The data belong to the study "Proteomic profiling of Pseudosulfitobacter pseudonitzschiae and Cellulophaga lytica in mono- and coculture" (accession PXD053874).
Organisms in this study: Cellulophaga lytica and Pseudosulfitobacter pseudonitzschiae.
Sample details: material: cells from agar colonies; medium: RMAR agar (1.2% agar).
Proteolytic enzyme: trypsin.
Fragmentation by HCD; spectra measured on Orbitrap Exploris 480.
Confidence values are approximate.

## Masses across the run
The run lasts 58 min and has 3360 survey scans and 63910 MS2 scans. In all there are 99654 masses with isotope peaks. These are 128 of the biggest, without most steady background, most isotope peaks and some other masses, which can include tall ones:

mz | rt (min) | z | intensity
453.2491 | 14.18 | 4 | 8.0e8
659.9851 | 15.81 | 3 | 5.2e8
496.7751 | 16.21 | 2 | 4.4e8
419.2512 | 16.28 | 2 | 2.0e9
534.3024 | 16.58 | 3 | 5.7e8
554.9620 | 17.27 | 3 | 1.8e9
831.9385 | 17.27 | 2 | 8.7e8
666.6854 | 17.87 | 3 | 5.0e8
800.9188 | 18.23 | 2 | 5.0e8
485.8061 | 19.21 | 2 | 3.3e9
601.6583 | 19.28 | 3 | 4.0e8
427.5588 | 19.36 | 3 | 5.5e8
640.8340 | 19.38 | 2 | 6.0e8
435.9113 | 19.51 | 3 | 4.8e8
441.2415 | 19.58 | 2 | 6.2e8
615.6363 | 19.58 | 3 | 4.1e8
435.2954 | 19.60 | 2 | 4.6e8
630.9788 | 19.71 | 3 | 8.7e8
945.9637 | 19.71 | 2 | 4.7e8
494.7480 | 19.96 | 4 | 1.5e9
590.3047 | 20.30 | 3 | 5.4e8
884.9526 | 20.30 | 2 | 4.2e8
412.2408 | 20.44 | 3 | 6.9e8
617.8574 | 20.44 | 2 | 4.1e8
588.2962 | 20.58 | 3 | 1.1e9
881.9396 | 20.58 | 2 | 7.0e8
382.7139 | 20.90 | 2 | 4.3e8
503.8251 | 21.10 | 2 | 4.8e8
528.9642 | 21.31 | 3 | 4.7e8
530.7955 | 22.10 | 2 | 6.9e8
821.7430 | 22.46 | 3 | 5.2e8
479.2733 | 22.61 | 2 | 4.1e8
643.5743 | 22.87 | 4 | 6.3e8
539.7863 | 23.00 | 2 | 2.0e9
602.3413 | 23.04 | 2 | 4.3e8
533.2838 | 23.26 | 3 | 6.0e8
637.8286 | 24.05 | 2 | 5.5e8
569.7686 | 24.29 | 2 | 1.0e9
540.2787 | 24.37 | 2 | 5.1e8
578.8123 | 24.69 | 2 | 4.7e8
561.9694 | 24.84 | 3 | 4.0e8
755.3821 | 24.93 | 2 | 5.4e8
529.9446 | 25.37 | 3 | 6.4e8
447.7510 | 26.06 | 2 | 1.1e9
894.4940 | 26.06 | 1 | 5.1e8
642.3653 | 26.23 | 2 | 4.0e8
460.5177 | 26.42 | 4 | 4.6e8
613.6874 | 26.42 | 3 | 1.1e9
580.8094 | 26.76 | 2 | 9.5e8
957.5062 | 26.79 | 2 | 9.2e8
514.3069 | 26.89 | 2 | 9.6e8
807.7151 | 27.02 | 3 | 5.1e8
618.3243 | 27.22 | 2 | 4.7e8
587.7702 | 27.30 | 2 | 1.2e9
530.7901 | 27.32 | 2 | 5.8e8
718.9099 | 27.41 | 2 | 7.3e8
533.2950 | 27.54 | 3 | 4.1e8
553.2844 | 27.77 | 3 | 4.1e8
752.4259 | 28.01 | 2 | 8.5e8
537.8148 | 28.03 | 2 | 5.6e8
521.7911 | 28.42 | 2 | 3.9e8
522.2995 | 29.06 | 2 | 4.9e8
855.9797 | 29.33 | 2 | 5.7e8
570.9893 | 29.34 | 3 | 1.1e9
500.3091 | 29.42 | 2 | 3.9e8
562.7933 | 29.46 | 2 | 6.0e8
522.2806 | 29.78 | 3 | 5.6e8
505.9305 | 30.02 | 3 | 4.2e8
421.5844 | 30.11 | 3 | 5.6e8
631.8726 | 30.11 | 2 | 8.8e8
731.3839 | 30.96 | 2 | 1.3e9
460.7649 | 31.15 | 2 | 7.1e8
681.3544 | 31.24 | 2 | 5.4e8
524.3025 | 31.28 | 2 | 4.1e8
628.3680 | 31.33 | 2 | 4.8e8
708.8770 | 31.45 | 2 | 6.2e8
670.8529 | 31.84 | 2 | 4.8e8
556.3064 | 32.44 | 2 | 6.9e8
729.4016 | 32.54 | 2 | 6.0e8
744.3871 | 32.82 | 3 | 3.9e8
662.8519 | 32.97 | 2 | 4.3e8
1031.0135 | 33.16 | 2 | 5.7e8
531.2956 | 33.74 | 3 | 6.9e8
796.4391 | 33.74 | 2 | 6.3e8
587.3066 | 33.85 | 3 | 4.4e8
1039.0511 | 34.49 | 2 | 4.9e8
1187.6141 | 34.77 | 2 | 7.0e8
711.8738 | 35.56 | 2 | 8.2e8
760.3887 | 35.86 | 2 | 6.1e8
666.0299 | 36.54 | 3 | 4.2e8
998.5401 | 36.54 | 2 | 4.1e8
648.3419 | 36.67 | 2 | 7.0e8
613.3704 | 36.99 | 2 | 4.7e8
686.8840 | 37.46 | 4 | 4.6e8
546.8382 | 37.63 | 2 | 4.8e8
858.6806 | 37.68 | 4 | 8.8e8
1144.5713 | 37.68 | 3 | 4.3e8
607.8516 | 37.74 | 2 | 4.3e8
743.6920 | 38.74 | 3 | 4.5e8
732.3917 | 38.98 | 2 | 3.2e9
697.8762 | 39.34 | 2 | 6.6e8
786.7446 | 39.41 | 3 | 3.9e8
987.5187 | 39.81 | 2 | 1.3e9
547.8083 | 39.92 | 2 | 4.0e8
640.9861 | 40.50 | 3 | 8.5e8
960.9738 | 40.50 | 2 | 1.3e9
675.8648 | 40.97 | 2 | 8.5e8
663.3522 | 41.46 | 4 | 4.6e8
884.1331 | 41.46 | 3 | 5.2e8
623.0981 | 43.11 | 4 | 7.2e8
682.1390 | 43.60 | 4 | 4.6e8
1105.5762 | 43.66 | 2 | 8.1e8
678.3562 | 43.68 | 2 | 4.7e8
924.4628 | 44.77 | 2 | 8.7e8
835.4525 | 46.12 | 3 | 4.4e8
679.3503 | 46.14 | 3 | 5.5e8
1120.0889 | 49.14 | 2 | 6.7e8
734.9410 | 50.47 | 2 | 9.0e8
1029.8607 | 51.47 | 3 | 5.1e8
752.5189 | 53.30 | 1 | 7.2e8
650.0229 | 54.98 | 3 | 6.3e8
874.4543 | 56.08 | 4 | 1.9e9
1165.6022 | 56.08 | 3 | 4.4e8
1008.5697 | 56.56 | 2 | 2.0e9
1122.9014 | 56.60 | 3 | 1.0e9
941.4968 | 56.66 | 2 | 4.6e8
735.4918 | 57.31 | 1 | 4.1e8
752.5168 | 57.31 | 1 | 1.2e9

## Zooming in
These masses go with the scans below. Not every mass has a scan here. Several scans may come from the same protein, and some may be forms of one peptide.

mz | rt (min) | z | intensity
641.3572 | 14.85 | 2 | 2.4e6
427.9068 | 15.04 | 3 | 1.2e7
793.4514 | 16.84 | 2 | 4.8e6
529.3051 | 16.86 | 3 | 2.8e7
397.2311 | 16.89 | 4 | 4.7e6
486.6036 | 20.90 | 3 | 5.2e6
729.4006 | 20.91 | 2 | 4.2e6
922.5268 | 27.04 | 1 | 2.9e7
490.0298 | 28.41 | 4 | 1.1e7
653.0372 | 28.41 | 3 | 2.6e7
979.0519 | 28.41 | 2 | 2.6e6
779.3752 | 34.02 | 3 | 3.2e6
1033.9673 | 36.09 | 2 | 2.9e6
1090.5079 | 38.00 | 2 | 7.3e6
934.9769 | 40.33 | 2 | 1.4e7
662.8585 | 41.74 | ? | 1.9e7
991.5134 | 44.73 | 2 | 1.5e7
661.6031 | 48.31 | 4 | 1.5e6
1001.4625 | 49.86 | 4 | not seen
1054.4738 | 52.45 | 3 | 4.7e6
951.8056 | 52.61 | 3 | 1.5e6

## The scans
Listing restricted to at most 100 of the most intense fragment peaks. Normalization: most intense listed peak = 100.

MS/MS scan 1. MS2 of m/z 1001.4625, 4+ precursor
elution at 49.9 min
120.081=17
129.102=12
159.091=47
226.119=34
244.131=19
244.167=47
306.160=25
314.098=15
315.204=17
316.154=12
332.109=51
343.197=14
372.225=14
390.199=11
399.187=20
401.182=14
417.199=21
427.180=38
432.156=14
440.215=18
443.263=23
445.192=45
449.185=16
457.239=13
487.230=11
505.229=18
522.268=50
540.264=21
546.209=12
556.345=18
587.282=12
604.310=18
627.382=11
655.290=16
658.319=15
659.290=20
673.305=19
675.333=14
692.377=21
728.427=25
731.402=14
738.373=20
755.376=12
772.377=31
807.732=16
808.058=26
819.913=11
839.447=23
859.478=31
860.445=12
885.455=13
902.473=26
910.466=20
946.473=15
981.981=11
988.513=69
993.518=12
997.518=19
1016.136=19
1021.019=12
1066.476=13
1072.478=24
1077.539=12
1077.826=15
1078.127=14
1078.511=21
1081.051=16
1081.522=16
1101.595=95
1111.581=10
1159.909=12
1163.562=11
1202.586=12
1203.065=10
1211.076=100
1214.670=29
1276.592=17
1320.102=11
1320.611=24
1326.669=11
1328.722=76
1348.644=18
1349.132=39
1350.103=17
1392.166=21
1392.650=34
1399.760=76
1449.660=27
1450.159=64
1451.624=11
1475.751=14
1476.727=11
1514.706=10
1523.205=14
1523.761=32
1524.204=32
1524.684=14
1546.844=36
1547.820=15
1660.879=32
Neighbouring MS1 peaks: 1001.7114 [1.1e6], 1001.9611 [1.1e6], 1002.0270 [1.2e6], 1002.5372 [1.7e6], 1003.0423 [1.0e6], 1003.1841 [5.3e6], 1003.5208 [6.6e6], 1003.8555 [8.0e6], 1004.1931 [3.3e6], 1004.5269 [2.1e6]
Proposed sequence: ESDLIDVWFDSGSMPYAQWHYPFENKELIDENK (confidence 99%)
Source protein: Isoleucine--tRNA ligase (ileS, F0REU4)
Fragment assignments: {"120.081": "imm. F", "129.102": "y1-H2O", "159.091": "imm. W", "244.131": "y2-NH3", "314.098": "b3-H2O", "316.154": "internal SDL", "332.109": "b3", "390.199": "y3", "401.182": "internal DVW", "417.199": "a4", "427.180": "b4-H2O", "445.192": "b4", "449.185": "internal WFD", "505.229": "y4", "540.264": "b5-H2O", "655.290": "b6-H2O", "673.305": "b6", "731.402": "y6", "738.373": "y12²⁺", "772.377": "b7", "807.732": "y19³⁺", "819.913": "y13²⁺", "860.445": "y7", "988.513": "y8", "1077.826": "y26³⁺", "1202.586": "y19-NH3²⁺", "1211.076": "y19²⁺", "1276.592": "y20²⁺", "1320.102": "y21²⁺", "1320.611": "y21²⁺ 13C", "1348.644": "y22²⁺", "1392.166": "y23²⁺", "1449.660": "y24²⁺", "1450.159": "y24²⁺ 13C", "1451.624": "b13", "1475.751": "y12", "1514.706": "y25-NH3²⁺", "1523.205": "y25²⁺"}
Probable second peptide in the scan: ATAVNFANLLEMTAIAQPK/2 at m/z 1002.04, with y2 244.167, b4 343.197, y3 372.225, y4 443.263, b5 457.239, y5 556.345, b6 604.310, y6 627.382, y7 728.427, y8 859.478, b9 902.473, y10 1101.595, y12 1328.722, y13 1399.760, y14 1546.844, y15 1660.879

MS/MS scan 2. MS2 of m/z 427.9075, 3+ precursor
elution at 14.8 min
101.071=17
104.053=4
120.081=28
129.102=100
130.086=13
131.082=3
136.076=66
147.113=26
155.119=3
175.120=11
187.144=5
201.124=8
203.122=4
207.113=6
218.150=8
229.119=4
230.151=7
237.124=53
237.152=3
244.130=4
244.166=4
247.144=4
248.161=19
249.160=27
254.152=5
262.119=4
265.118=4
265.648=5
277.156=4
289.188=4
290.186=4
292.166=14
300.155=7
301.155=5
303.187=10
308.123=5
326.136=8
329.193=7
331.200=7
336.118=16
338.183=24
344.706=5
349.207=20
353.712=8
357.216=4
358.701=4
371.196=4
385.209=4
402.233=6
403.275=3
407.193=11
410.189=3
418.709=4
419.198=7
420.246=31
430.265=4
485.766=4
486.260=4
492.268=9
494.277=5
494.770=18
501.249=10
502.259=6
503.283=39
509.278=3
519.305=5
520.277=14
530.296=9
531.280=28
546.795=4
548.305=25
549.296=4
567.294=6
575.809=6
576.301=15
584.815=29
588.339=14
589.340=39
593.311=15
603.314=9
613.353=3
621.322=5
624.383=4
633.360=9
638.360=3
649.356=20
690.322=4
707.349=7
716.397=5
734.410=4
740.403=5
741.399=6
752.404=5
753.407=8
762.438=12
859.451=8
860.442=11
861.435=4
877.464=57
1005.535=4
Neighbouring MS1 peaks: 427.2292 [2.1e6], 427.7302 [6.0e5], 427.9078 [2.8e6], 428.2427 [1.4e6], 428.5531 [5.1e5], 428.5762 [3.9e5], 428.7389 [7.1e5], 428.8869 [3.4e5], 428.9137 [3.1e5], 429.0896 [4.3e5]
Proposed sequence: LYKDLTQATTK (confidence 99%)
Source protein: Isoleucine--tRNA ligase (ileS, F0REU4)
Fragment assignments: {"101.071": "imm. Q", "129.102": "y1-H2O", "130.086": "y1-NH3", "136.076": "imm. Y", "147.113": "y1", "201.124": "internal DL-CO", "229.119": "internal DL", "230.151": "y2-H2O", "244.130": "internal KD", "248.161": "y2", "249.160": "a2", "265.648": "y5-H2O²⁺", "277.156": "b2", "292.166": "internal YK", "331.200": "y3-H2O", "349.207": "y3", "357.216": "internal KDL", "358.701": "b6-H2O²⁺", "402.233": "y4-H2O", "407.193": "internal YKD", "420.246": "y4", "494.277": "y9-H2O²⁺", "494.770": "y9-NH3²⁺", "503.283": "y9²⁺", "520.277": "b4", "530.296": "y5-H2O", "531.280": "y5-NH3", "548.305": "y5", "575.809": "y10-H2O²⁺", "576.301": "y10-NH3²⁺", "584.815": "y10²⁺", "633.360": "b5", "649.356": "y6", "716.397": "b6-H2O", "734.410": "b6", "762.438": "y7", "859.451": "y8-H2O", "860.442": "y8-NH3", "877.464": "y8"}

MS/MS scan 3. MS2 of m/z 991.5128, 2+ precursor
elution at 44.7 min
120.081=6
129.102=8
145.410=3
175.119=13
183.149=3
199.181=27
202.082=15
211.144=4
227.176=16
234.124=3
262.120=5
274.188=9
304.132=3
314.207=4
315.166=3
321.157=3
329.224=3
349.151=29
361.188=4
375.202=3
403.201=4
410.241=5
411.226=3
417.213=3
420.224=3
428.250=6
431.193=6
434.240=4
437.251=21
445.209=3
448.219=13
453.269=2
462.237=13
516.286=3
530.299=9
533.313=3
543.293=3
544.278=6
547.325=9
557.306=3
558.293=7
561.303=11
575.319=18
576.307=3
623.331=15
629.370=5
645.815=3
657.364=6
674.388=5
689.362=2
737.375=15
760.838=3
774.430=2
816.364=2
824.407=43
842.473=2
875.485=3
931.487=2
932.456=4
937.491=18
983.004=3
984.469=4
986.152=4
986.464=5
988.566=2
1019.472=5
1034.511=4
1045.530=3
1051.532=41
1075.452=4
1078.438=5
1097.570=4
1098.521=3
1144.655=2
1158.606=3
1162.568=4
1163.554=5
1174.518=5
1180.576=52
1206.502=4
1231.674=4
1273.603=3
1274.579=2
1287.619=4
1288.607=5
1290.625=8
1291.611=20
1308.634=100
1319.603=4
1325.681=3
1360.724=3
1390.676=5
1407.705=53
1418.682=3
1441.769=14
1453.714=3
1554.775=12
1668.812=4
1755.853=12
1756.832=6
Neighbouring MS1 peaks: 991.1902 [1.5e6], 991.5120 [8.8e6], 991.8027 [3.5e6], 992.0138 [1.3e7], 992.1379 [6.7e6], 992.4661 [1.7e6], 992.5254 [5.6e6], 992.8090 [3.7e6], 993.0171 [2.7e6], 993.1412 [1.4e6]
Proposed sequence: LISNFVQENLSNWYVR (confidence 99%)
Source protein: Isoleucine--tRNA ligase (ileS, F0REU4)
Fragment assignments: {"120.081": "imm. F", "175.119": "y1", "199.181": "a2", "202.082": "internal SN", "227.176": "b2", "234.124": "internal NF-CO", "262.120": "internal NF", "274.188": "y2", "314.207": "b3", "315.166": "internal ISN", "349.151": "internal SNF", "361.188": "internal NFV", "375.202": "internal FVQ", "410.241": "b4-H2O", "411.226": "b4-NH3", "420.224": "y3-NH3", "428.250": "b4", "437.251": "y3", "448.219": "internal SNFV", "462.237": "internal ISNF", "547.325": "a5", "557.306": "b5-H2O", "558.293": "b5-NH3", "575.319": "b5", "623.331": "y4", "645.815": "y10-H2O²⁺", "657.364": "b6-NH3", "674.388": "b6", "737.375": "y5", "824.407": "y6", "931.487": "b8", "937.491": "y7", "983.004": "parent-NH3²⁺", "1034.511": "y8-NH3", "1045.530": "b9", "1051.532": "y8", "1162.568": "y9-H2O", "1163.554": "y9-NH3", "1180.576": "y9", "1290.625": "y10-H2O", "1291.611": "y10-NH3", "1308.634": "y10", "1390.676": "y11-NH3", "1407.705": "y11", "1554.775": "y12", "1668.812": "y13", "1755.853": "y14"}

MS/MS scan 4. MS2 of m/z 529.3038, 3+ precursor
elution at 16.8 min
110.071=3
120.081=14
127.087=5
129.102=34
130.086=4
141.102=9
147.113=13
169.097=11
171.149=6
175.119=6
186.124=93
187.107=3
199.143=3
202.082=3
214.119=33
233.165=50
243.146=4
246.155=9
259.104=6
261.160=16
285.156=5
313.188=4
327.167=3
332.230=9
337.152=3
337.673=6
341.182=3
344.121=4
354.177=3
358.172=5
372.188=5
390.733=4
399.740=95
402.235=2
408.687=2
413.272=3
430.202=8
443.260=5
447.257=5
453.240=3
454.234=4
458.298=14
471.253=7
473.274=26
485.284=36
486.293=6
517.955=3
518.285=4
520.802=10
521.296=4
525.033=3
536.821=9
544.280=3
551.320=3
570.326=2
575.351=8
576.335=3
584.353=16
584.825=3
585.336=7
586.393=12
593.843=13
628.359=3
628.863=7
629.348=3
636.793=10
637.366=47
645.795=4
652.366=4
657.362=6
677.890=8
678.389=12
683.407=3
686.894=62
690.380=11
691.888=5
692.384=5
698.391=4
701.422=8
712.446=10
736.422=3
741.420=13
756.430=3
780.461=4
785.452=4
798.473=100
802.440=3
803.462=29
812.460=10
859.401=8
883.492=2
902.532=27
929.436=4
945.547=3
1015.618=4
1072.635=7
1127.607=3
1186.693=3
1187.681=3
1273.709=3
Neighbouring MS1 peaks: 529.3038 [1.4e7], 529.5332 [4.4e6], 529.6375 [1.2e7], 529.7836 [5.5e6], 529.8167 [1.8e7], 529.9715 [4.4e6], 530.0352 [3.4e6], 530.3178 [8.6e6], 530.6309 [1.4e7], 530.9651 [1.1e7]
Proposed sequence: NVVSNGLVLDKDGKK (confidence 99%)
Source protein: Isoleucine--tRNA ligase (ileS, F0REU4)
Fragment assignments: {"129.102": "y1-H2O", "130.086": "y1-NH3", "147.113": "y1", "186.124": "a2", "214.119": "b2", "259.104": "internal SNG", "285.156": "internal NGL", "313.188": "b3", "332.230": "y3", "358.172": "internal VSNG", "372.188": "internal SNGL", "402.235": "y7²⁺", "443.260": "y8-NH3²⁺", "447.257": "y4", "536.821": "y10²⁺", "570.326": "b11²⁺", "575.351": "y5", "585.336": "y11-NH3²⁺", "593.843": "y11²⁺", "628.359": "y12-H2O²⁺", "637.366": "y12²⁺", "677.890": "y13-H2O²⁺", "678.389": "y13-NH3²⁺", "686.894": "y13²⁺", "690.380": "y6", "736.422": "y14²⁺", "785.452": "y7-H2O", "803.462": "y7", "902.532": "y8", "1015.618": "y9", "1072.635": "y10", "1186.693": "y11", "1273.709": "y12"}

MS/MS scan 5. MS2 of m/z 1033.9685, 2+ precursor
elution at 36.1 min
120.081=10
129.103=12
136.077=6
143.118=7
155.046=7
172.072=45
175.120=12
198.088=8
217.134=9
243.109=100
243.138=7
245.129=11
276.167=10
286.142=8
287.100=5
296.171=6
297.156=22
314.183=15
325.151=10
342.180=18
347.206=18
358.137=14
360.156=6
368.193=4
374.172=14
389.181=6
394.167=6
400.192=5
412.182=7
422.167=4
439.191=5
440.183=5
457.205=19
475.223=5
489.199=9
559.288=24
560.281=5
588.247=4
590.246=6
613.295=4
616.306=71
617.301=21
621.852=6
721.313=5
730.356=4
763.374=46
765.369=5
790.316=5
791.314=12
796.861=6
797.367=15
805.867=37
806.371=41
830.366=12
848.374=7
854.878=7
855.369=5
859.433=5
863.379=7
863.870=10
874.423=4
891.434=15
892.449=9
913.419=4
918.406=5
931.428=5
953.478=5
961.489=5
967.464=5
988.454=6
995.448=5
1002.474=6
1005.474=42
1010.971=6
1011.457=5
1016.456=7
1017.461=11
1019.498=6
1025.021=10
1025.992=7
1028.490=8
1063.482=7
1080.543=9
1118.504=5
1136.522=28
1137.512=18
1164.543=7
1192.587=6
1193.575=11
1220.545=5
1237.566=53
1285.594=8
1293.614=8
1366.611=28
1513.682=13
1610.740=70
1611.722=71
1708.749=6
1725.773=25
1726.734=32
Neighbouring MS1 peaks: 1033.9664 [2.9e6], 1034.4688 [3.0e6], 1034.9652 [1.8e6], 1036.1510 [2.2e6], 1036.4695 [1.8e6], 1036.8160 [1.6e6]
Proposed sequence: GNAVDPFETMNQFGPDATR (confidence 99%)
Source protein: Isoleucine--tRNA ligase (ileS, F0REU4)
Fragment assignments: {"120.081": "imm. F", "155.046": "b2-NH3", "172.072": "b2", "175.120": "y1", "217.134": "internal PF-CO", "243.109": "b3", "245.129": "internal PF", "276.167": "y2", "286.142": "internal AVD", "314.183": "a4", "325.151": "b4-NH3", "342.180": "b4", "347.206": "y3", "360.156": "internal DPF", "374.172": "internal PFE", "439.191": "b5-H2O", "440.183": "b5-NH3", "457.205": "b5", "475.223": "internal PFET", "489.199": "internal DPFE", "559.288": "y5", "616.306": "y6", "763.374": "y7", "796.861": "y14-H2O²⁺", "797.367": "y14-NH3²⁺", "805.867": "y14²⁺", "806.371": "y14²⁺ 13C", "830.366": "b8", "854.878": "y15-NH3²⁺", "863.379": "y15²⁺", "874.423": "y8-NH3", "891.434": "y8", "913.419": "b9-H2O", "931.428": "b9", "988.454": "y9-NH3", "1005.474": "y9", "1118.504": "y10-H2O", "1136.522": "y10", "1220.545": "y11-NH3", "1237.566": "y11", "1366.611": "y12", "1513.682": "y13", "1610.740": "y14", "1708.749": "y15-NH3", "1725.773": "y15"}

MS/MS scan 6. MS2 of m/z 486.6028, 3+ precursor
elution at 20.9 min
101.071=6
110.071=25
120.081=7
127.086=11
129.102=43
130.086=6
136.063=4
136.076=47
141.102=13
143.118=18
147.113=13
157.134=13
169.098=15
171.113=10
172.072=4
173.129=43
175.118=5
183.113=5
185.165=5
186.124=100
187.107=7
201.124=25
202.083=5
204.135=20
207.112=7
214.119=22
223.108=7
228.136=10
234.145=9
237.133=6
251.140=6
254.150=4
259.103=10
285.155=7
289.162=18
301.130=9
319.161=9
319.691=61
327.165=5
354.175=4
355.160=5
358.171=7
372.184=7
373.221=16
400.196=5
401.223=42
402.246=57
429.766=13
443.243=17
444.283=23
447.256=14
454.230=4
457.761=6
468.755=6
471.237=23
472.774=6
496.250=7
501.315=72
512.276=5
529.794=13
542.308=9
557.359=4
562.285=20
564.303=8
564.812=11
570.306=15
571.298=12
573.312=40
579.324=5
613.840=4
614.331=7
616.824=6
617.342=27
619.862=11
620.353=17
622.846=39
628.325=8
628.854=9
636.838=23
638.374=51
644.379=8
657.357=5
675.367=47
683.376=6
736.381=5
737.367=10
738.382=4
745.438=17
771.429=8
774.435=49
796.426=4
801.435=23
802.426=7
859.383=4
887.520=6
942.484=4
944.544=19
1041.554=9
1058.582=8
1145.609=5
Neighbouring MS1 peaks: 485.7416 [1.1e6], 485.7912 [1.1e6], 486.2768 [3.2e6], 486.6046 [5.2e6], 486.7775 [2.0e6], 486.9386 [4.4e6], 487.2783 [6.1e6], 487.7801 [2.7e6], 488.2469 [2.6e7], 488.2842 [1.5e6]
Against scan 4, the neutral mass is about 128.10 Da lighter. Shared peaks include scan 4's b2 and y1. Moved by the same mass: that scan's y4 to 319.161 (y3 here), y5 to 447.256 (y4 here), y6 to 562.285 (y5 here), y7 to 675.367 (y6 here), y8 to 774.435 (y7 here).
Proposed sequence: NVVSNGLVLDKDGK (confidence 99%)
Source protein: Isoleucine--tRNA ligase (ileS, F0REU4)
Fragment assignments: {"129.102": "y1-H2O", "130.086": "y1-NH3", "147.113": "y1", "186.124": "a2", "187.107": "y2-NH3", "204.135": "y2", "214.119": "b2", "259.103": "internal SNG", "285.155": "internal NGL", "319.161": "y3", "358.171": "internal VSNG", "447.256": "y4", "472.774": "y9²⁺", "496.250": "b5-H2O", "529.794": "y10²⁺", "562.285": "y5", "564.303": "y11-H2O²⁺", "573.312": "y11²⁺", "613.840": "y12-H2O²⁺", "614.331": "y12-NH3²⁺", "622.846": "y12²⁺", "657.357": "y6-H2O", "675.367": "y6", "774.435": "y7", "887.520": "y8", "944.544": "y9", "1041.554": "y10-NH3", "1058.582": "y10", "1145.609": "y11"}

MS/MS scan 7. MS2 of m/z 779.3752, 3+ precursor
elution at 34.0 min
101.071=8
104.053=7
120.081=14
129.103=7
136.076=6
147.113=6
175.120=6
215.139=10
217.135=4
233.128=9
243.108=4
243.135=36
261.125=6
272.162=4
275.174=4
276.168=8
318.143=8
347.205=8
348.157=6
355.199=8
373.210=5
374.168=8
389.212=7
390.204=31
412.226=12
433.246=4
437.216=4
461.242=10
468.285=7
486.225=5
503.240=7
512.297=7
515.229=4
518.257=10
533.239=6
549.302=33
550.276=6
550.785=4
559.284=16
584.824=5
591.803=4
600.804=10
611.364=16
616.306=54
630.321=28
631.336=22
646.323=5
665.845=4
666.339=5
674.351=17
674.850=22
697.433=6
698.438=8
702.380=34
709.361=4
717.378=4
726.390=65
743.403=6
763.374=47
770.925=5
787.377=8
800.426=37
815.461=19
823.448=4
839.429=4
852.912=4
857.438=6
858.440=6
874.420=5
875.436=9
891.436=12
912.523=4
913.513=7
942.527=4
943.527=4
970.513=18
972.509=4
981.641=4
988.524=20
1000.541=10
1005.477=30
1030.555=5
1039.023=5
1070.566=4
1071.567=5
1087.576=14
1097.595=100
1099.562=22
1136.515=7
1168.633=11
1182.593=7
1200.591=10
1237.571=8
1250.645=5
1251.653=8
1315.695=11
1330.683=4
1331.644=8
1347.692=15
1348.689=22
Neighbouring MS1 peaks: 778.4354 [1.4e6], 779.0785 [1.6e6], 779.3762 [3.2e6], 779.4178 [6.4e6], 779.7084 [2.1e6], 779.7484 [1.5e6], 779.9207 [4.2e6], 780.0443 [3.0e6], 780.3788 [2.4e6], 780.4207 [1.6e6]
Relative to scan 5, this peptide measures about 269.18 Da heavier. Recurring here: scan 5's y3, y5, y6, y7, y8, y9, y10 and y11. Shifted by that mass: that scan's b3 to 512.297 (b5 here), b4 to 611.364 (b6 here), b5 to 726.390 (b7 here), b8 to 1099.562 (b10 here).
Proposed sequence: RLGNAVDPFETMNQFGPDATR (confidence 99%)
Source protein: Isoleucine--tRNA ligase (ileS, F0REU4)
Fragment assignments: {"101.071": "imm. Q", "104.053": "imm. M", "120.081": "imm. F", "175.120": "y1", "243.108": "internal GNA", "276.168": "y2", "347.205": "y3", "412.226": "b8²⁺", "437.216": "y8-H2O²⁺", "503.240": "y9²⁺", "512.297": "b5", "550.276": "b10²⁺", "559.284": "y5", "591.803": "b11-H2O²⁺", "600.804": "b11²⁺", "611.364": "b6", "616.306": "y6", "709.361": "b7-NH3", "726.390": "b7", "763.374": "y7", "787.377": "b14²⁺", "823.448": "b8", "891.436": "y8", "970.513": "b9", "1005.477": "y9", "1071.567": "a10", "1099.562": "b10", "1136.515": "y10", "1182.593": "b11-H2O", "1237.571": "y11", "1331.644": "b12"}

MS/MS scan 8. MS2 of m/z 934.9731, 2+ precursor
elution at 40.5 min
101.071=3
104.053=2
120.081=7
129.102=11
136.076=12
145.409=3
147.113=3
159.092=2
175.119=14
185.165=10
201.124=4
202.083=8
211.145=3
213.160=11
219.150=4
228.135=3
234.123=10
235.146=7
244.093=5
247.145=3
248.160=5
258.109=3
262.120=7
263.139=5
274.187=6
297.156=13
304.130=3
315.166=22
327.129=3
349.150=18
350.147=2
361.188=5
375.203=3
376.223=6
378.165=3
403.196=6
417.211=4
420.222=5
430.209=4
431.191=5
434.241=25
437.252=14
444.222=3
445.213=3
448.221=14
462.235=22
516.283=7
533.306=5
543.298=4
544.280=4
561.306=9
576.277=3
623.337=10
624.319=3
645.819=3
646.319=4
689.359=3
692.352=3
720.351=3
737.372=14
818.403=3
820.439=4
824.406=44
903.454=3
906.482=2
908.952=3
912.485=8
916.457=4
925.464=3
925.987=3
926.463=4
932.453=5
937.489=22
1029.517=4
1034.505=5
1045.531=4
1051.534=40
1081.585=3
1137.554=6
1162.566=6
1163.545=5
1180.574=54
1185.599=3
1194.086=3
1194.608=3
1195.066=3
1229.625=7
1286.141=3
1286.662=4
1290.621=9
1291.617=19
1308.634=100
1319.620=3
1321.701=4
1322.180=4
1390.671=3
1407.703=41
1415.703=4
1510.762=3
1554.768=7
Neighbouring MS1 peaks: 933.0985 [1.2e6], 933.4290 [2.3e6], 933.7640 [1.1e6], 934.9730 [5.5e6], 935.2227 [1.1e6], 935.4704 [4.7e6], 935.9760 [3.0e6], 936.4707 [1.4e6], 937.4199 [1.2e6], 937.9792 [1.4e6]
Relative to scan 3, the neutral mass is about 113.08 Da lighter. Shared peaks include scan 3's y5, y6, y7, y8, y9, y10, y11 and y12. Moved by the same mass: scan 3's b3 to 201.124 (b2 here), b4 to 315.166 (b3 here), b5 to 462.235 (b4 here), b6 to 561.306 (b5 here), b8 to 818.403 (b7 here).
Proposed sequence: ISNFVQENLSNWYVR (confidence 99%)
Source protein: Isoleucine--tRNA ligase (ileS, F0REU4)
Fragment assignments: {"101.071": "imm. Q", "120.081": "imm. F", "136.076": "imm. Y", "159.092": "imm. W", "175.119": "y1", "201.124": "b2", "202.083": "internal SN", "219.150": "internal FV-CO", "228.135": "internal VQ", "234.123": "internal NF-CO", "235.146": "internal YV-CO", "244.093": "internal EN", "247.145": "internal FV", "258.109": "internal QE", "262.120": "internal NF", "263.139": "internal YV", "274.187": "y2", "297.156": "b3-H2O", "315.166": "b3", "349.150": "internal SNF", "350.147": "internal WY", "361.188": "internal NFV", "375.203": "internal FVQ", "420.222": "y3-NH3", "434.241": "a4", "437.252": "y3", "444.222": "b4-H2O", "445.213": "b4-NH3", "448.221": "internal SNFV", "462.235": "b4", "533.306": "a5", "543.298": "b5-H2O", "544.280": "b5-NH3", "561.306": "b5", "623.337": "y4", "645.819": "y10-H2O²⁺", "646.319": "y10-H2O²⁺ 13C", "689.359": "b6", "720.351": "y5-NH3", "737.372": "y5", "818.403": "b7", "824.406": "y6", "926.463": "parent-NH3²⁺", "932.453": "b8", "937.489": "y7", "1034.505": "y8-NH3", "1045.531": "b9", "1051.534": "y8", "1162.566": "y9-H2O", "1163.545": "y9-NH3", "1180.574": "y9", "1290.621": "y10-H2O", "1291.617": "y10-NH3", "1308.634": "y10", "1390.671": "y11-NH3", "1407.703": "y11", "1554.768": "y12"}

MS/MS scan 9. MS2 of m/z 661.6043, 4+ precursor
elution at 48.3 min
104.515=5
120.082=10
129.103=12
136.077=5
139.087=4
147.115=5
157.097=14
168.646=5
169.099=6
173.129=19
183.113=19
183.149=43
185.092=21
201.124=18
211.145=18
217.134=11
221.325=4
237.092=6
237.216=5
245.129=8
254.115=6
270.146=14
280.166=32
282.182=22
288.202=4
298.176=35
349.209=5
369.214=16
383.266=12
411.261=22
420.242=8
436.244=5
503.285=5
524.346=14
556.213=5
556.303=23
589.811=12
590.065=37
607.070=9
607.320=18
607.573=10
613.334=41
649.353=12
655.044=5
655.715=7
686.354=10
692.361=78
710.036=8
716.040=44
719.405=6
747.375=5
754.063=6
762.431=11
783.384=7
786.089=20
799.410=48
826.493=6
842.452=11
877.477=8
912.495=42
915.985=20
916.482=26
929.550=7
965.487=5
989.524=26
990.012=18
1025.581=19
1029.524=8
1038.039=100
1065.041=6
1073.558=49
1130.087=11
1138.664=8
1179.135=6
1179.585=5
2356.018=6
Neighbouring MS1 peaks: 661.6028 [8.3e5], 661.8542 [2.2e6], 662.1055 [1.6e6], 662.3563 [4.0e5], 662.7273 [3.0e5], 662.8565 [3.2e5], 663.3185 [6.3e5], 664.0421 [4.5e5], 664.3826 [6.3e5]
Against scan 2, this peptide measures about 1361.69 Da heavier. Recurring here: scan 2's y1, y3, y4, y6, y7, y8 and y9²⁺.
Proposed sequence: LASP[Oxidation]IAPFFMDRLYKDLTQATTK (confidence 90%)
Source protein: Isoleucine--tRNA ligase (ileS, F0REU4)
Fragment assignments: {"120.082": "imm. F", "129.103": "y1-H2O", "136.077": "imm. Y", "147.115": "y1", "282.182": "internal IAP", "298.176": "internal P[Oxidation]IA", "349.209": "y3", "420.242": "y4", "503.285": "y9²⁺", "649.353": "y6", "692.361": "y17³⁺", "716.040": "y18³⁺", "719.405": "y12²⁺", "762.431": "y7", "799.410": "b21³⁺", "842.452": "y14²⁺", "877.477": "y8", "915.985": "y15²⁺", "916.482": "y15²⁺ 13C", "989.524": "y16²⁺", "1029.524": "y17-NH3²⁺", "1038.039": "y17²⁺", "1065.041": "y18-NH3²⁺", "1073.558": "y18²⁺", "1130.087": "y19²⁺"}

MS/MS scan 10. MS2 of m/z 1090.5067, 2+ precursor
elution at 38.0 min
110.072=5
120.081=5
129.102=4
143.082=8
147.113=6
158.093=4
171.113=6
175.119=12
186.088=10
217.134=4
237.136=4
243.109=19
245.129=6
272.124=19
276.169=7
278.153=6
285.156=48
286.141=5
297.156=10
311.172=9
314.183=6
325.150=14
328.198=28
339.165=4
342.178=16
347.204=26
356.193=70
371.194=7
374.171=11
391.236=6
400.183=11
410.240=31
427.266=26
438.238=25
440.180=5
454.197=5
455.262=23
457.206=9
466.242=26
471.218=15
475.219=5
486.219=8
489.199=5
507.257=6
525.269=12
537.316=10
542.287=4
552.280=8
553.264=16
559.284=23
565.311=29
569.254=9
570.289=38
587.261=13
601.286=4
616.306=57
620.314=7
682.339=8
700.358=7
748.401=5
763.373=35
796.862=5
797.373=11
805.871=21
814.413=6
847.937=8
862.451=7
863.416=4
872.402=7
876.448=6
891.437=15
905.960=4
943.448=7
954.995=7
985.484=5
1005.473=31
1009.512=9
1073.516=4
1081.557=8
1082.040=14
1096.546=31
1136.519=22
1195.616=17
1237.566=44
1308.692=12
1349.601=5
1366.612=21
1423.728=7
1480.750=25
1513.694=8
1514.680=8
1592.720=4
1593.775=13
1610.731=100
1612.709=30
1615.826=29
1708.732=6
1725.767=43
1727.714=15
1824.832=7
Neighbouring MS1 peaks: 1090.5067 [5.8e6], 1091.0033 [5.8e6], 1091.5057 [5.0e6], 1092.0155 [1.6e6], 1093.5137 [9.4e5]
Compared with scan 5, the neutral mass is about 113.08 Da heavier. Recurring here: that scan's y9, y10, y11, y12, y13, y14, y14²⁺ and y15. Moved by the same mass: scan 5's b2 to 285.156 (b3 here), b3 to 356.193 (b4 here), b4 to 455.262 (b5 here), b5 to 570.289 (b6 here), b8 to 943.448 (b9 here).
Proposed sequence: LGNAVDPFETMNQFGPDATR (confidence 99%)
Source protein: Isoleucine--tRNA ligase (ileS, F0REU4)
Fragment assignments: {"120.081": "imm. F", "158.093": "y1-NH3", "171.113": "b2", "175.119": "y1", "186.088": "internal NA", "217.134": "internal PF-CO", "243.109": "internal NQ", "245.129": "internal PF", "276.169": "y2", "285.156": "b3", "286.141": "internal AVD", "328.198": "a4", "339.165": "b4-NH3", "342.178": "internal GNAV", "347.204": "y3", "356.193": "b4", "374.171": "internal PFE", "400.183": "internal NAVD", "427.266": "a5", "438.238": "b5-NH3", "455.262": "b5", "475.219": "internal PFET", "489.199": "internal DPFE", "552.280": "b6-H2O", "553.264": "b6-NH3", "559.284": "y5", "570.289": "b6", "616.306": "y6", "763.373": "y7", "796.862": "y14-H2O²⁺", "805.871": "y14²⁺", "814.413": "b8", "891.437": "y8", "943.448": "b9", "1005.473": "y9", "1136.519": "y10", "1237.566": "y11", "1366.612": "y12", "1513.694": "y13", "1592.720": "y14-H2O", "1610.731": "y14", "1708.732": "y15-NH3", "1725.767": "y15", "1824.832": "y16"}
Probable second peptide in the scan: AAEVDTLGDLVSFNKNDLMK/2 at m/z 1090.55, with b2 143.082, y1 147.113, b3 272.124, y2 278.153, b4 371.194, y3 391.236, b5 486.219, y6 748.401, y7 862.451, b9 872.402, b10 985.484, y8 1009.512, y9 1096.546, y10 1195.616, y12 1423.728, y13 1480.750

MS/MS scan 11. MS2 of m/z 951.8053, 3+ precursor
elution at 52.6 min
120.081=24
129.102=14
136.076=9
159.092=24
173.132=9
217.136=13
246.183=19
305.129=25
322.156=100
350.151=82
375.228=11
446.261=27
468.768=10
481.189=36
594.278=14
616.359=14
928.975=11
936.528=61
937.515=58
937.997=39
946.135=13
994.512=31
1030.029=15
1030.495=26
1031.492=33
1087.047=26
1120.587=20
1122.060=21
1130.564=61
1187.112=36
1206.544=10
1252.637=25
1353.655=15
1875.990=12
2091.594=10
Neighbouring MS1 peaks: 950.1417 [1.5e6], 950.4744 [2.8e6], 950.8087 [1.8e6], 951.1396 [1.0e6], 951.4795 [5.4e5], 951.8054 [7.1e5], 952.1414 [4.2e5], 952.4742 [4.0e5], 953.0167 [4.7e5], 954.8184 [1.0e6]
Proposed sequence: WYMISNANPWDNLKFDLEGIAEVK (confidence 90%)
Source protein: Isoleucine--tRNA ligase (ileS, F0REU4)
Fragment assignments: {"120.081": "imm. F", "129.102": "y1-H2O", "136.076": "imm. Y", "159.092": "imm. W", "246.183": "y2", "322.156": "a2", "350.151": "b2", "375.228": "y3", "446.261": "y4", "481.189": "b3", "594.278": "b4", "616.359": "y6", "928.975": "y16-NH3²⁺", "946.135": "parent-NH3³⁺", "994.512": "y17²⁺", "1030.029": "y18²⁺", "1087.047": "y19²⁺", "1120.587": "y10", "1122.060": "y20-NH3²⁺", "1130.564": "y20²⁺", "1187.112": "y21²⁺", "1252.637": "y22²⁺"}

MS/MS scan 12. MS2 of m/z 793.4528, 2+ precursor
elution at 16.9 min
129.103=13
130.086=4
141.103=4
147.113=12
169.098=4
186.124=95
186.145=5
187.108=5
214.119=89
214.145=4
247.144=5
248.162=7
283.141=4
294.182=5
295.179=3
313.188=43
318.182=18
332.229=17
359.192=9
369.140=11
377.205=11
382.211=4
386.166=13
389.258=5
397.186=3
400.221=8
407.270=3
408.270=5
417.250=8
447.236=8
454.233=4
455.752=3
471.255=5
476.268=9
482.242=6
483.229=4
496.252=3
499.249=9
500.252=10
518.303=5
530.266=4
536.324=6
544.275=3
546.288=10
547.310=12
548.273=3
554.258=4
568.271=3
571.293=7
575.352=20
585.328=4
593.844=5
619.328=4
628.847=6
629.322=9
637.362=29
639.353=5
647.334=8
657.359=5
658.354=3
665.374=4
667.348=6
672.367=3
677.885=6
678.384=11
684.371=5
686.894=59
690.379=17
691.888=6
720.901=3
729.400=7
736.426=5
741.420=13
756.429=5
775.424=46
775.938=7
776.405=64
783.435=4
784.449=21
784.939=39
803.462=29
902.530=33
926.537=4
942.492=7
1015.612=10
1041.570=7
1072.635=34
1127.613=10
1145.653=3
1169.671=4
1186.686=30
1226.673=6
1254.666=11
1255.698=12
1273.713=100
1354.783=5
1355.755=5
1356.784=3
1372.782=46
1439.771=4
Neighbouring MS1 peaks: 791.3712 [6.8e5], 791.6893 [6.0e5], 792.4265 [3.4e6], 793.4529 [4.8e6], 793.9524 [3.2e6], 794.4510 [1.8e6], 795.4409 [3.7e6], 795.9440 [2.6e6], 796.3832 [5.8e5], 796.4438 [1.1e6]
The same neutral mass as scan 4, in a different charge state and at about the same time. Recurring here: scan 4's y9, y10, y11, y11²⁺, y12, y12²⁺, y13²⁺ and y14²⁺.
Proposed sequence: NVVSNGLVLDKDGKK (confidence 99%)
Source protein: Isoleucine--tRNA ligase (ileS, F0REU4)
Fragment assignments: {"129.103": "y1-H2O", "130.086": "y1-NH3", "147.113": "y1", "169.098": "internal VS-H2O", "186.124": "a2", "187.108": "internal VS", "214.119": "b2", "295.179": "b3-H2O", "313.188": "b3", "332.229": "y3", "382.211": "b4-H2O", "400.221": "b4", "496.252": "b5-H2O", "554.258": "b6-NH3", "571.293": "b6", "575.352": "y5", "585.328": "y11-NH3²⁺", "593.844": "y11²⁺", "619.328": "b12-NH3²⁺", "628.847": "y12-NH3²⁺", "637.362": "y12²⁺", "647.334": "b13-H2O²⁺", "667.348": "b7-NH3", "672.367": "y6-H2O", "677.885": "y13-H2O²⁺", "678.384": "y13-NH3²⁺", "684.371": "b7", "686.894": "y13²⁺", "690.379": "y6", "736.426": "y14²⁺", "783.435": "b8", "784.449": "parent-H2O²⁺", "784.939": "parent-NH3²⁺", "803.462": "y7", "902.530": "y8", "1015.612": "y9", "1072.635": "y10", "1169.671": "y11-NH3", "1186.686": "y11", "1226.673": "a12", "1254.666": "b12", "1255.698": "y12-H2O", "1273.713": "y12", "1354.783": "y13-H2O", "1355.755": "y13-NH3", "1372.782": "y13", "1439.771": "b14"}

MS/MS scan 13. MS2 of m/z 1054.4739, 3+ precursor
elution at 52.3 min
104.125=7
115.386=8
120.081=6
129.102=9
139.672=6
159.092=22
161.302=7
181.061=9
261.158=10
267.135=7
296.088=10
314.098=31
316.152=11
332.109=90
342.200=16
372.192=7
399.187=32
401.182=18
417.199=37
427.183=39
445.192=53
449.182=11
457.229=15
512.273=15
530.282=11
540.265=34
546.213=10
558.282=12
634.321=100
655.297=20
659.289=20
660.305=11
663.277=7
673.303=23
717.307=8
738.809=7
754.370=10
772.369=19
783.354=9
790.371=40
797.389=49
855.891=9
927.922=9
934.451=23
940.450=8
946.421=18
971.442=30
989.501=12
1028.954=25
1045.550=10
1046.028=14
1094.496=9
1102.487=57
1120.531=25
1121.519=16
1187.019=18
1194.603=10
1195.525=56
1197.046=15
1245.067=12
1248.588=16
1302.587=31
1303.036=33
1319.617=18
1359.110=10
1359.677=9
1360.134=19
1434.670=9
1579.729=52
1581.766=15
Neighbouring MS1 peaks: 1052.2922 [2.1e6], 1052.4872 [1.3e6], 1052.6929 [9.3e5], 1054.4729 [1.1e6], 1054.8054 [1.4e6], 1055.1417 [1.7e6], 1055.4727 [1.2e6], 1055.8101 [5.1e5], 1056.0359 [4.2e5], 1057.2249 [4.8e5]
Against scan 1, the neutral mass is about 841.42 Da lighter. Recurring here: that scan's b3, b4, b6 and b7. Moved by the same mass, divided by the ion's charge: that scan's y12 to 634.321 (y5 here), y19²⁺ to 790.371 (y12²⁺ here), y20²⁺ to 855.891 (y13²⁺ here), y22²⁺ to 927.922 (y15²⁺ here), y23²⁺ to 971.442 (y16²⁺ here).
Proposed sequence: ESDLIDVWFDSGSMPYAQWHYPFENK (confidence 99%)
Source protein: Isoleucine--tRNA ligase (ileS, F0REU4)
Fragment assignments: {"120.081": "imm. F", "129.102": "y1-H2O", "159.092": "imm. W", "261.158": "y2", "314.098": "b3-H2O", "316.152": "internal SDL", "332.109": "b3", "372.192": "y3-H2O", "401.182": "internal DVW", "417.199": "a4", "427.183": "b4-H2O", "445.192": "b4", "449.182": "internal WFD", "457.229": "internal DLID", "530.282": "a5", "540.265": "b5-H2O", "558.282": "b5", "634.321": "y5", "655.297": "b6-H2O", "660.305": "y10²⁺", "673.303": "b6", "754.370": "b7-H2O", "772.369": "b7", "790.371": "y12²⁺", "797.389": "y6", "855.891": "y13²⁺", "927.922": "y15²⁺", "934.451": "y7", "940.450": "b8-H2O", "971.442": "y16²⁺", "1028.954": "y17²⁺", "1102.487": "y18²⁺", "1120.531": "y8", "1187.019": "y19-NH3²⁺", "1195.525": "y19²⁺", "1245.067": "y20²⁺", "1248.588": "y9", "1302.587": "y21²⁺", "1319.617": "y10", "1359.110": "y22²⁺", "1579.729": "y12"}

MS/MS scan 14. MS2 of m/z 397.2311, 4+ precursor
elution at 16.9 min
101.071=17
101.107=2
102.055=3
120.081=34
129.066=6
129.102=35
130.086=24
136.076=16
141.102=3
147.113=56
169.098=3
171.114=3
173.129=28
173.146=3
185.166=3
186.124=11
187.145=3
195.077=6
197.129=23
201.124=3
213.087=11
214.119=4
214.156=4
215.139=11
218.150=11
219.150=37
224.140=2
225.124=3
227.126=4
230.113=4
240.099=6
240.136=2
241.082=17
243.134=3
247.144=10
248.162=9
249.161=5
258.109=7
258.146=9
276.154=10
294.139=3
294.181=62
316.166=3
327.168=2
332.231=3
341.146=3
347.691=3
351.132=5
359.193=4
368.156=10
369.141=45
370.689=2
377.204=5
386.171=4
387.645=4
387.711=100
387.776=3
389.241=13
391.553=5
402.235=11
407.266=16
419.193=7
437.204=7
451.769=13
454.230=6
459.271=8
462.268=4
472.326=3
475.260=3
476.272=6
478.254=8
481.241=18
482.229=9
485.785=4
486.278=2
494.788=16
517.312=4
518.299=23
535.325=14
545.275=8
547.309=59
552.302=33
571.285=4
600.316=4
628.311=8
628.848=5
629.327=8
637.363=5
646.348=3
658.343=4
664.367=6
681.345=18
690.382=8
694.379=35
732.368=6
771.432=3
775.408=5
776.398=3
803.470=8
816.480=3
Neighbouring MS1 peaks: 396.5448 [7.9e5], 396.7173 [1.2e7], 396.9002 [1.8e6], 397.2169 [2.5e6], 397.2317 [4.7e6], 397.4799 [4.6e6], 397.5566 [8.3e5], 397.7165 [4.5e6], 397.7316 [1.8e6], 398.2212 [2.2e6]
The same neutral mass as scan 12, in a different charge state and at about the same time. The peaks in common include scan 12's b2, b6, y1, y3, y6, y7 and y12²⁺.
Proposed sequence: NVVSNGLVLDKDGKK (confidence 90%)
Source protein: Isoleucine--tRNA ligase (ileS, F0REU4)
Fragment assignments: {"101.107": "imm. K", "129.102": "y1-H2O", "130.086": "y1-NH3", "147.113": "y1", "186.124": "a2", "214.119": "b2", "332.231": "y3", "402.235": "y7²⁺", "451.769": "y8²⁺", "571.285": "b6", "628.848": "y12-NH3²⁺", "637.363": "y12²⁺", "690.382": "y6", "803.470": "y7"}

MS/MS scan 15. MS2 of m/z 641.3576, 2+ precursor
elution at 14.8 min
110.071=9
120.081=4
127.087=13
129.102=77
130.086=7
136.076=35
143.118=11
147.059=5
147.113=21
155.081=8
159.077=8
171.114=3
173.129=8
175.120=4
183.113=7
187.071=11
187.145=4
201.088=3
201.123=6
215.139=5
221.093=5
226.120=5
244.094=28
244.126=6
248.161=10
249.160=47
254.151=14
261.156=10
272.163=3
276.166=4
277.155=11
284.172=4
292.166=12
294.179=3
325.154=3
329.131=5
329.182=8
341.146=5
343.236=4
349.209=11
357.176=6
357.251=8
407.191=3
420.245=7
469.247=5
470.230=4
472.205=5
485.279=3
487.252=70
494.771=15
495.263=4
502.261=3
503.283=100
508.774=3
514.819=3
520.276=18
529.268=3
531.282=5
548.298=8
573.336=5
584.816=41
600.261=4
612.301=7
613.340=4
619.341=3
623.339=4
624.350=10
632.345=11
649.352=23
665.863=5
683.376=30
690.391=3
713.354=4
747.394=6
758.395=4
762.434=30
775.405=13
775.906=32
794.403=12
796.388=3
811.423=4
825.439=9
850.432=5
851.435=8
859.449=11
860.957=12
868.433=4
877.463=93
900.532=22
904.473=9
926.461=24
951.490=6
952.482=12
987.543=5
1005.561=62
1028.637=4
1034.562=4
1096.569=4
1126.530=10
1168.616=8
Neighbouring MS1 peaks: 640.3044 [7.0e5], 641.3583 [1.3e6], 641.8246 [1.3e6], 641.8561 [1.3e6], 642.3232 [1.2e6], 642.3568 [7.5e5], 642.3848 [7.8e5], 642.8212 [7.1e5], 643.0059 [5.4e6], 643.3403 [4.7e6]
Same neutral mass as scan 2, in a different charge state and at about the same time. Recurring here: that scan's y3, y4, y5, y6, y7, y8, y9²⁺ and y10²⁺.
Proposed sequence: LYKDLTQATTK (confidence 99%)
Source protein: Isoleucine--tRNA ligase (ileS, F0REU4)
Fragment assignments: {"129.102": "y1-H2O", "130.086": "y1-NH3", "136.076": "imm. Y", "147.113": "y1", "187.145": "internal LT-CO", "215.139": "internal LT", "248.161": "y2", "249.160": "a2", "277.155": "b2", "292.166": "internal YK", "349.209": "y3", "407.191": "internal YKD", "420.245": "y4", "494.771": "y9-NH3²⁺", "502.261": "b4-H2O", "503.283": "y9²⁺", "508.774": "b9-H2O²⁺", "520.276": "b4", "531.282": "y5-NH3", "548.298": "y5", "584.816": "y10²⁺", "632.345": "parent-H2O²⁺", "649.352": "y6", "762.434": "y7", "859.449": "y8-H2O", "877.463": "y8", "987.543": "y9-H2O", "1005.561": "y9", "1034.562": "b9", "1168.616": "y10"}
Probable second peptide in the scan: DAGIDQPVPENK/2 at m/z 641.82, with b2 187.071, b3 244.094, y2 261.156, b4 357.176, b5 472.205, y4 487.252, b6 600.261, y6 683.376, b8 796.388, y8 926.461, y10 1096.569

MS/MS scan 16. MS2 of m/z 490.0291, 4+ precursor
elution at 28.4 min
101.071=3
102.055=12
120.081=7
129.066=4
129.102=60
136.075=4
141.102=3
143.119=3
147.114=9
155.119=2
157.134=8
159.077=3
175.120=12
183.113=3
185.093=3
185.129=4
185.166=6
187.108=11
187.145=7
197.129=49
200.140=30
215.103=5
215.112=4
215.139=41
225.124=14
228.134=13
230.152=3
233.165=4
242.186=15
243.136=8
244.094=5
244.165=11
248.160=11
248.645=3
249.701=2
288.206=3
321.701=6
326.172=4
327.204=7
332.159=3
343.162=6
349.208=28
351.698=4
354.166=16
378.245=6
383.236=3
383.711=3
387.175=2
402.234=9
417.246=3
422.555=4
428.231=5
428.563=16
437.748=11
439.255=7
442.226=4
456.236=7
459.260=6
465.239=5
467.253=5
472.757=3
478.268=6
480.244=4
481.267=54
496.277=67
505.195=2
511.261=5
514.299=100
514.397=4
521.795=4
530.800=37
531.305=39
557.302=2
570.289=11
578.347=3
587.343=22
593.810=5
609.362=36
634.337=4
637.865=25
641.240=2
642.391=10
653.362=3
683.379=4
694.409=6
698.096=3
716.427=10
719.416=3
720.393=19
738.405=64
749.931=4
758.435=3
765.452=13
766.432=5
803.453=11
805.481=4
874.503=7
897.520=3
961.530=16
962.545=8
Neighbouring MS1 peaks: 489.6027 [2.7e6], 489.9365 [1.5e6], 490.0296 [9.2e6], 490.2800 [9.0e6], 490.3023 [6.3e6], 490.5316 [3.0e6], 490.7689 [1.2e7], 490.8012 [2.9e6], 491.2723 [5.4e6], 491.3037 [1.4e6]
Proposed sequence: NIVDQITLVSASGKPMKR (confidence 99%)
Source protein: Isoleucine--tRNA ligase (ileS, F0REU4)
Fragment assignments: {"101.071": "imm. Q", "175.120": "y1", "200.140": "a2", "228.134": "b2", "327.204": "b3", "343.162": "internal VDQ", "402.234": "y7²⁺", "437.748": "y8²⁺", "442.226": "b4", "472.757": "y9-NH3²⁺", "481.267": "y9²⁺", "521.795": "y10-H2O²⁺", "530.800": "y10²⁺", "531.305": "y4", "570.289": "b5", "578.347": "y11-H2O²⁺", "587.343": "y11²⁺", "637.865": "y12²⁺", "683.379": "b6", "694.409": "y13²⁺", "716.427": "y6", "749.931": "y14-NH3²⁺", "758.435": "y14²⁺", "803.453": "y7", "874.503": "y8", "897.520": "b8", "961.530": "y9"}
Probable second peptide in the scan: EIEIFTTK/2 at m/z 490.77, with y1 147.114, b2 243.136, y2 248.160, y3 349.208, y4 496.277, y5 609.362, y6 738.405

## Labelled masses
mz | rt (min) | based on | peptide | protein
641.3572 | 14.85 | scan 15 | LYKDLTQATTK | ileS
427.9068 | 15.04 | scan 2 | LYKDLTQATTK | ileS
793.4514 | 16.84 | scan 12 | NVVSNGLVLDKDGKK | ileS
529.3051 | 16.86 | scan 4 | NVVSNGLVLDKDGKK | ileS
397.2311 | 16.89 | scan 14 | NVVSNGLVLDKDGKK | ileS
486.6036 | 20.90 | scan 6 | NVVSNGLVLDKDGK | ileS
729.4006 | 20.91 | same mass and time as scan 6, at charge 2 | NVVSNGLVLDKDGK | ileS
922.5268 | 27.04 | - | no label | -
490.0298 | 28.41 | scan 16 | NIVDQITLVSASGKPMKR | ileS
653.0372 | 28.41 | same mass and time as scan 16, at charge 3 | NIVDQITLVSASGKPMKR | ileS
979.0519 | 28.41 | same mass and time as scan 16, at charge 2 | NIVDQITLVSASGKPMKR | ileS
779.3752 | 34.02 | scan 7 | RLGNAVDPFETMNQFGPDATR | ileS
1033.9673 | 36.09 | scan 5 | GNAVDPFETMNQFGPDATR | ileS
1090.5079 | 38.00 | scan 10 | LGNAVDPFETMNQFGPDATR | ileS
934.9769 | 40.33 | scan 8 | ISNFVQENLSNWYVR | ileS
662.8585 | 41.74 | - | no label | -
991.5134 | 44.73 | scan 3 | LISNFVQENLSNWYVR | ileS
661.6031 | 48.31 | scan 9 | LASP[Oxidation]IAPFFMDRLYKDLTQATTK | ileS
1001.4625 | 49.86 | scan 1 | ESDLIDVWFDSGSMPYAQWHYPFENKELIDENK | ileS
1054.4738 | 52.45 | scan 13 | ESDLIDVWFDSGSMPYAQWHYPFENK | ileS
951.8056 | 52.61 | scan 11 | WYMISNANPWDNLKFDLEGIAEVK | ileS

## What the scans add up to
- Scans 1, 2, 3, 4, 5, 6, 7, 8, 9, 10, 11, 12, 13, 14, 15 and 16: 13 peptides of Isoleucine--tRNA ligase (ileS, F0REU4). These scans cover residues 581-631, 667-681, 685-729, 797-812 and 844-866 of its 1133 residues.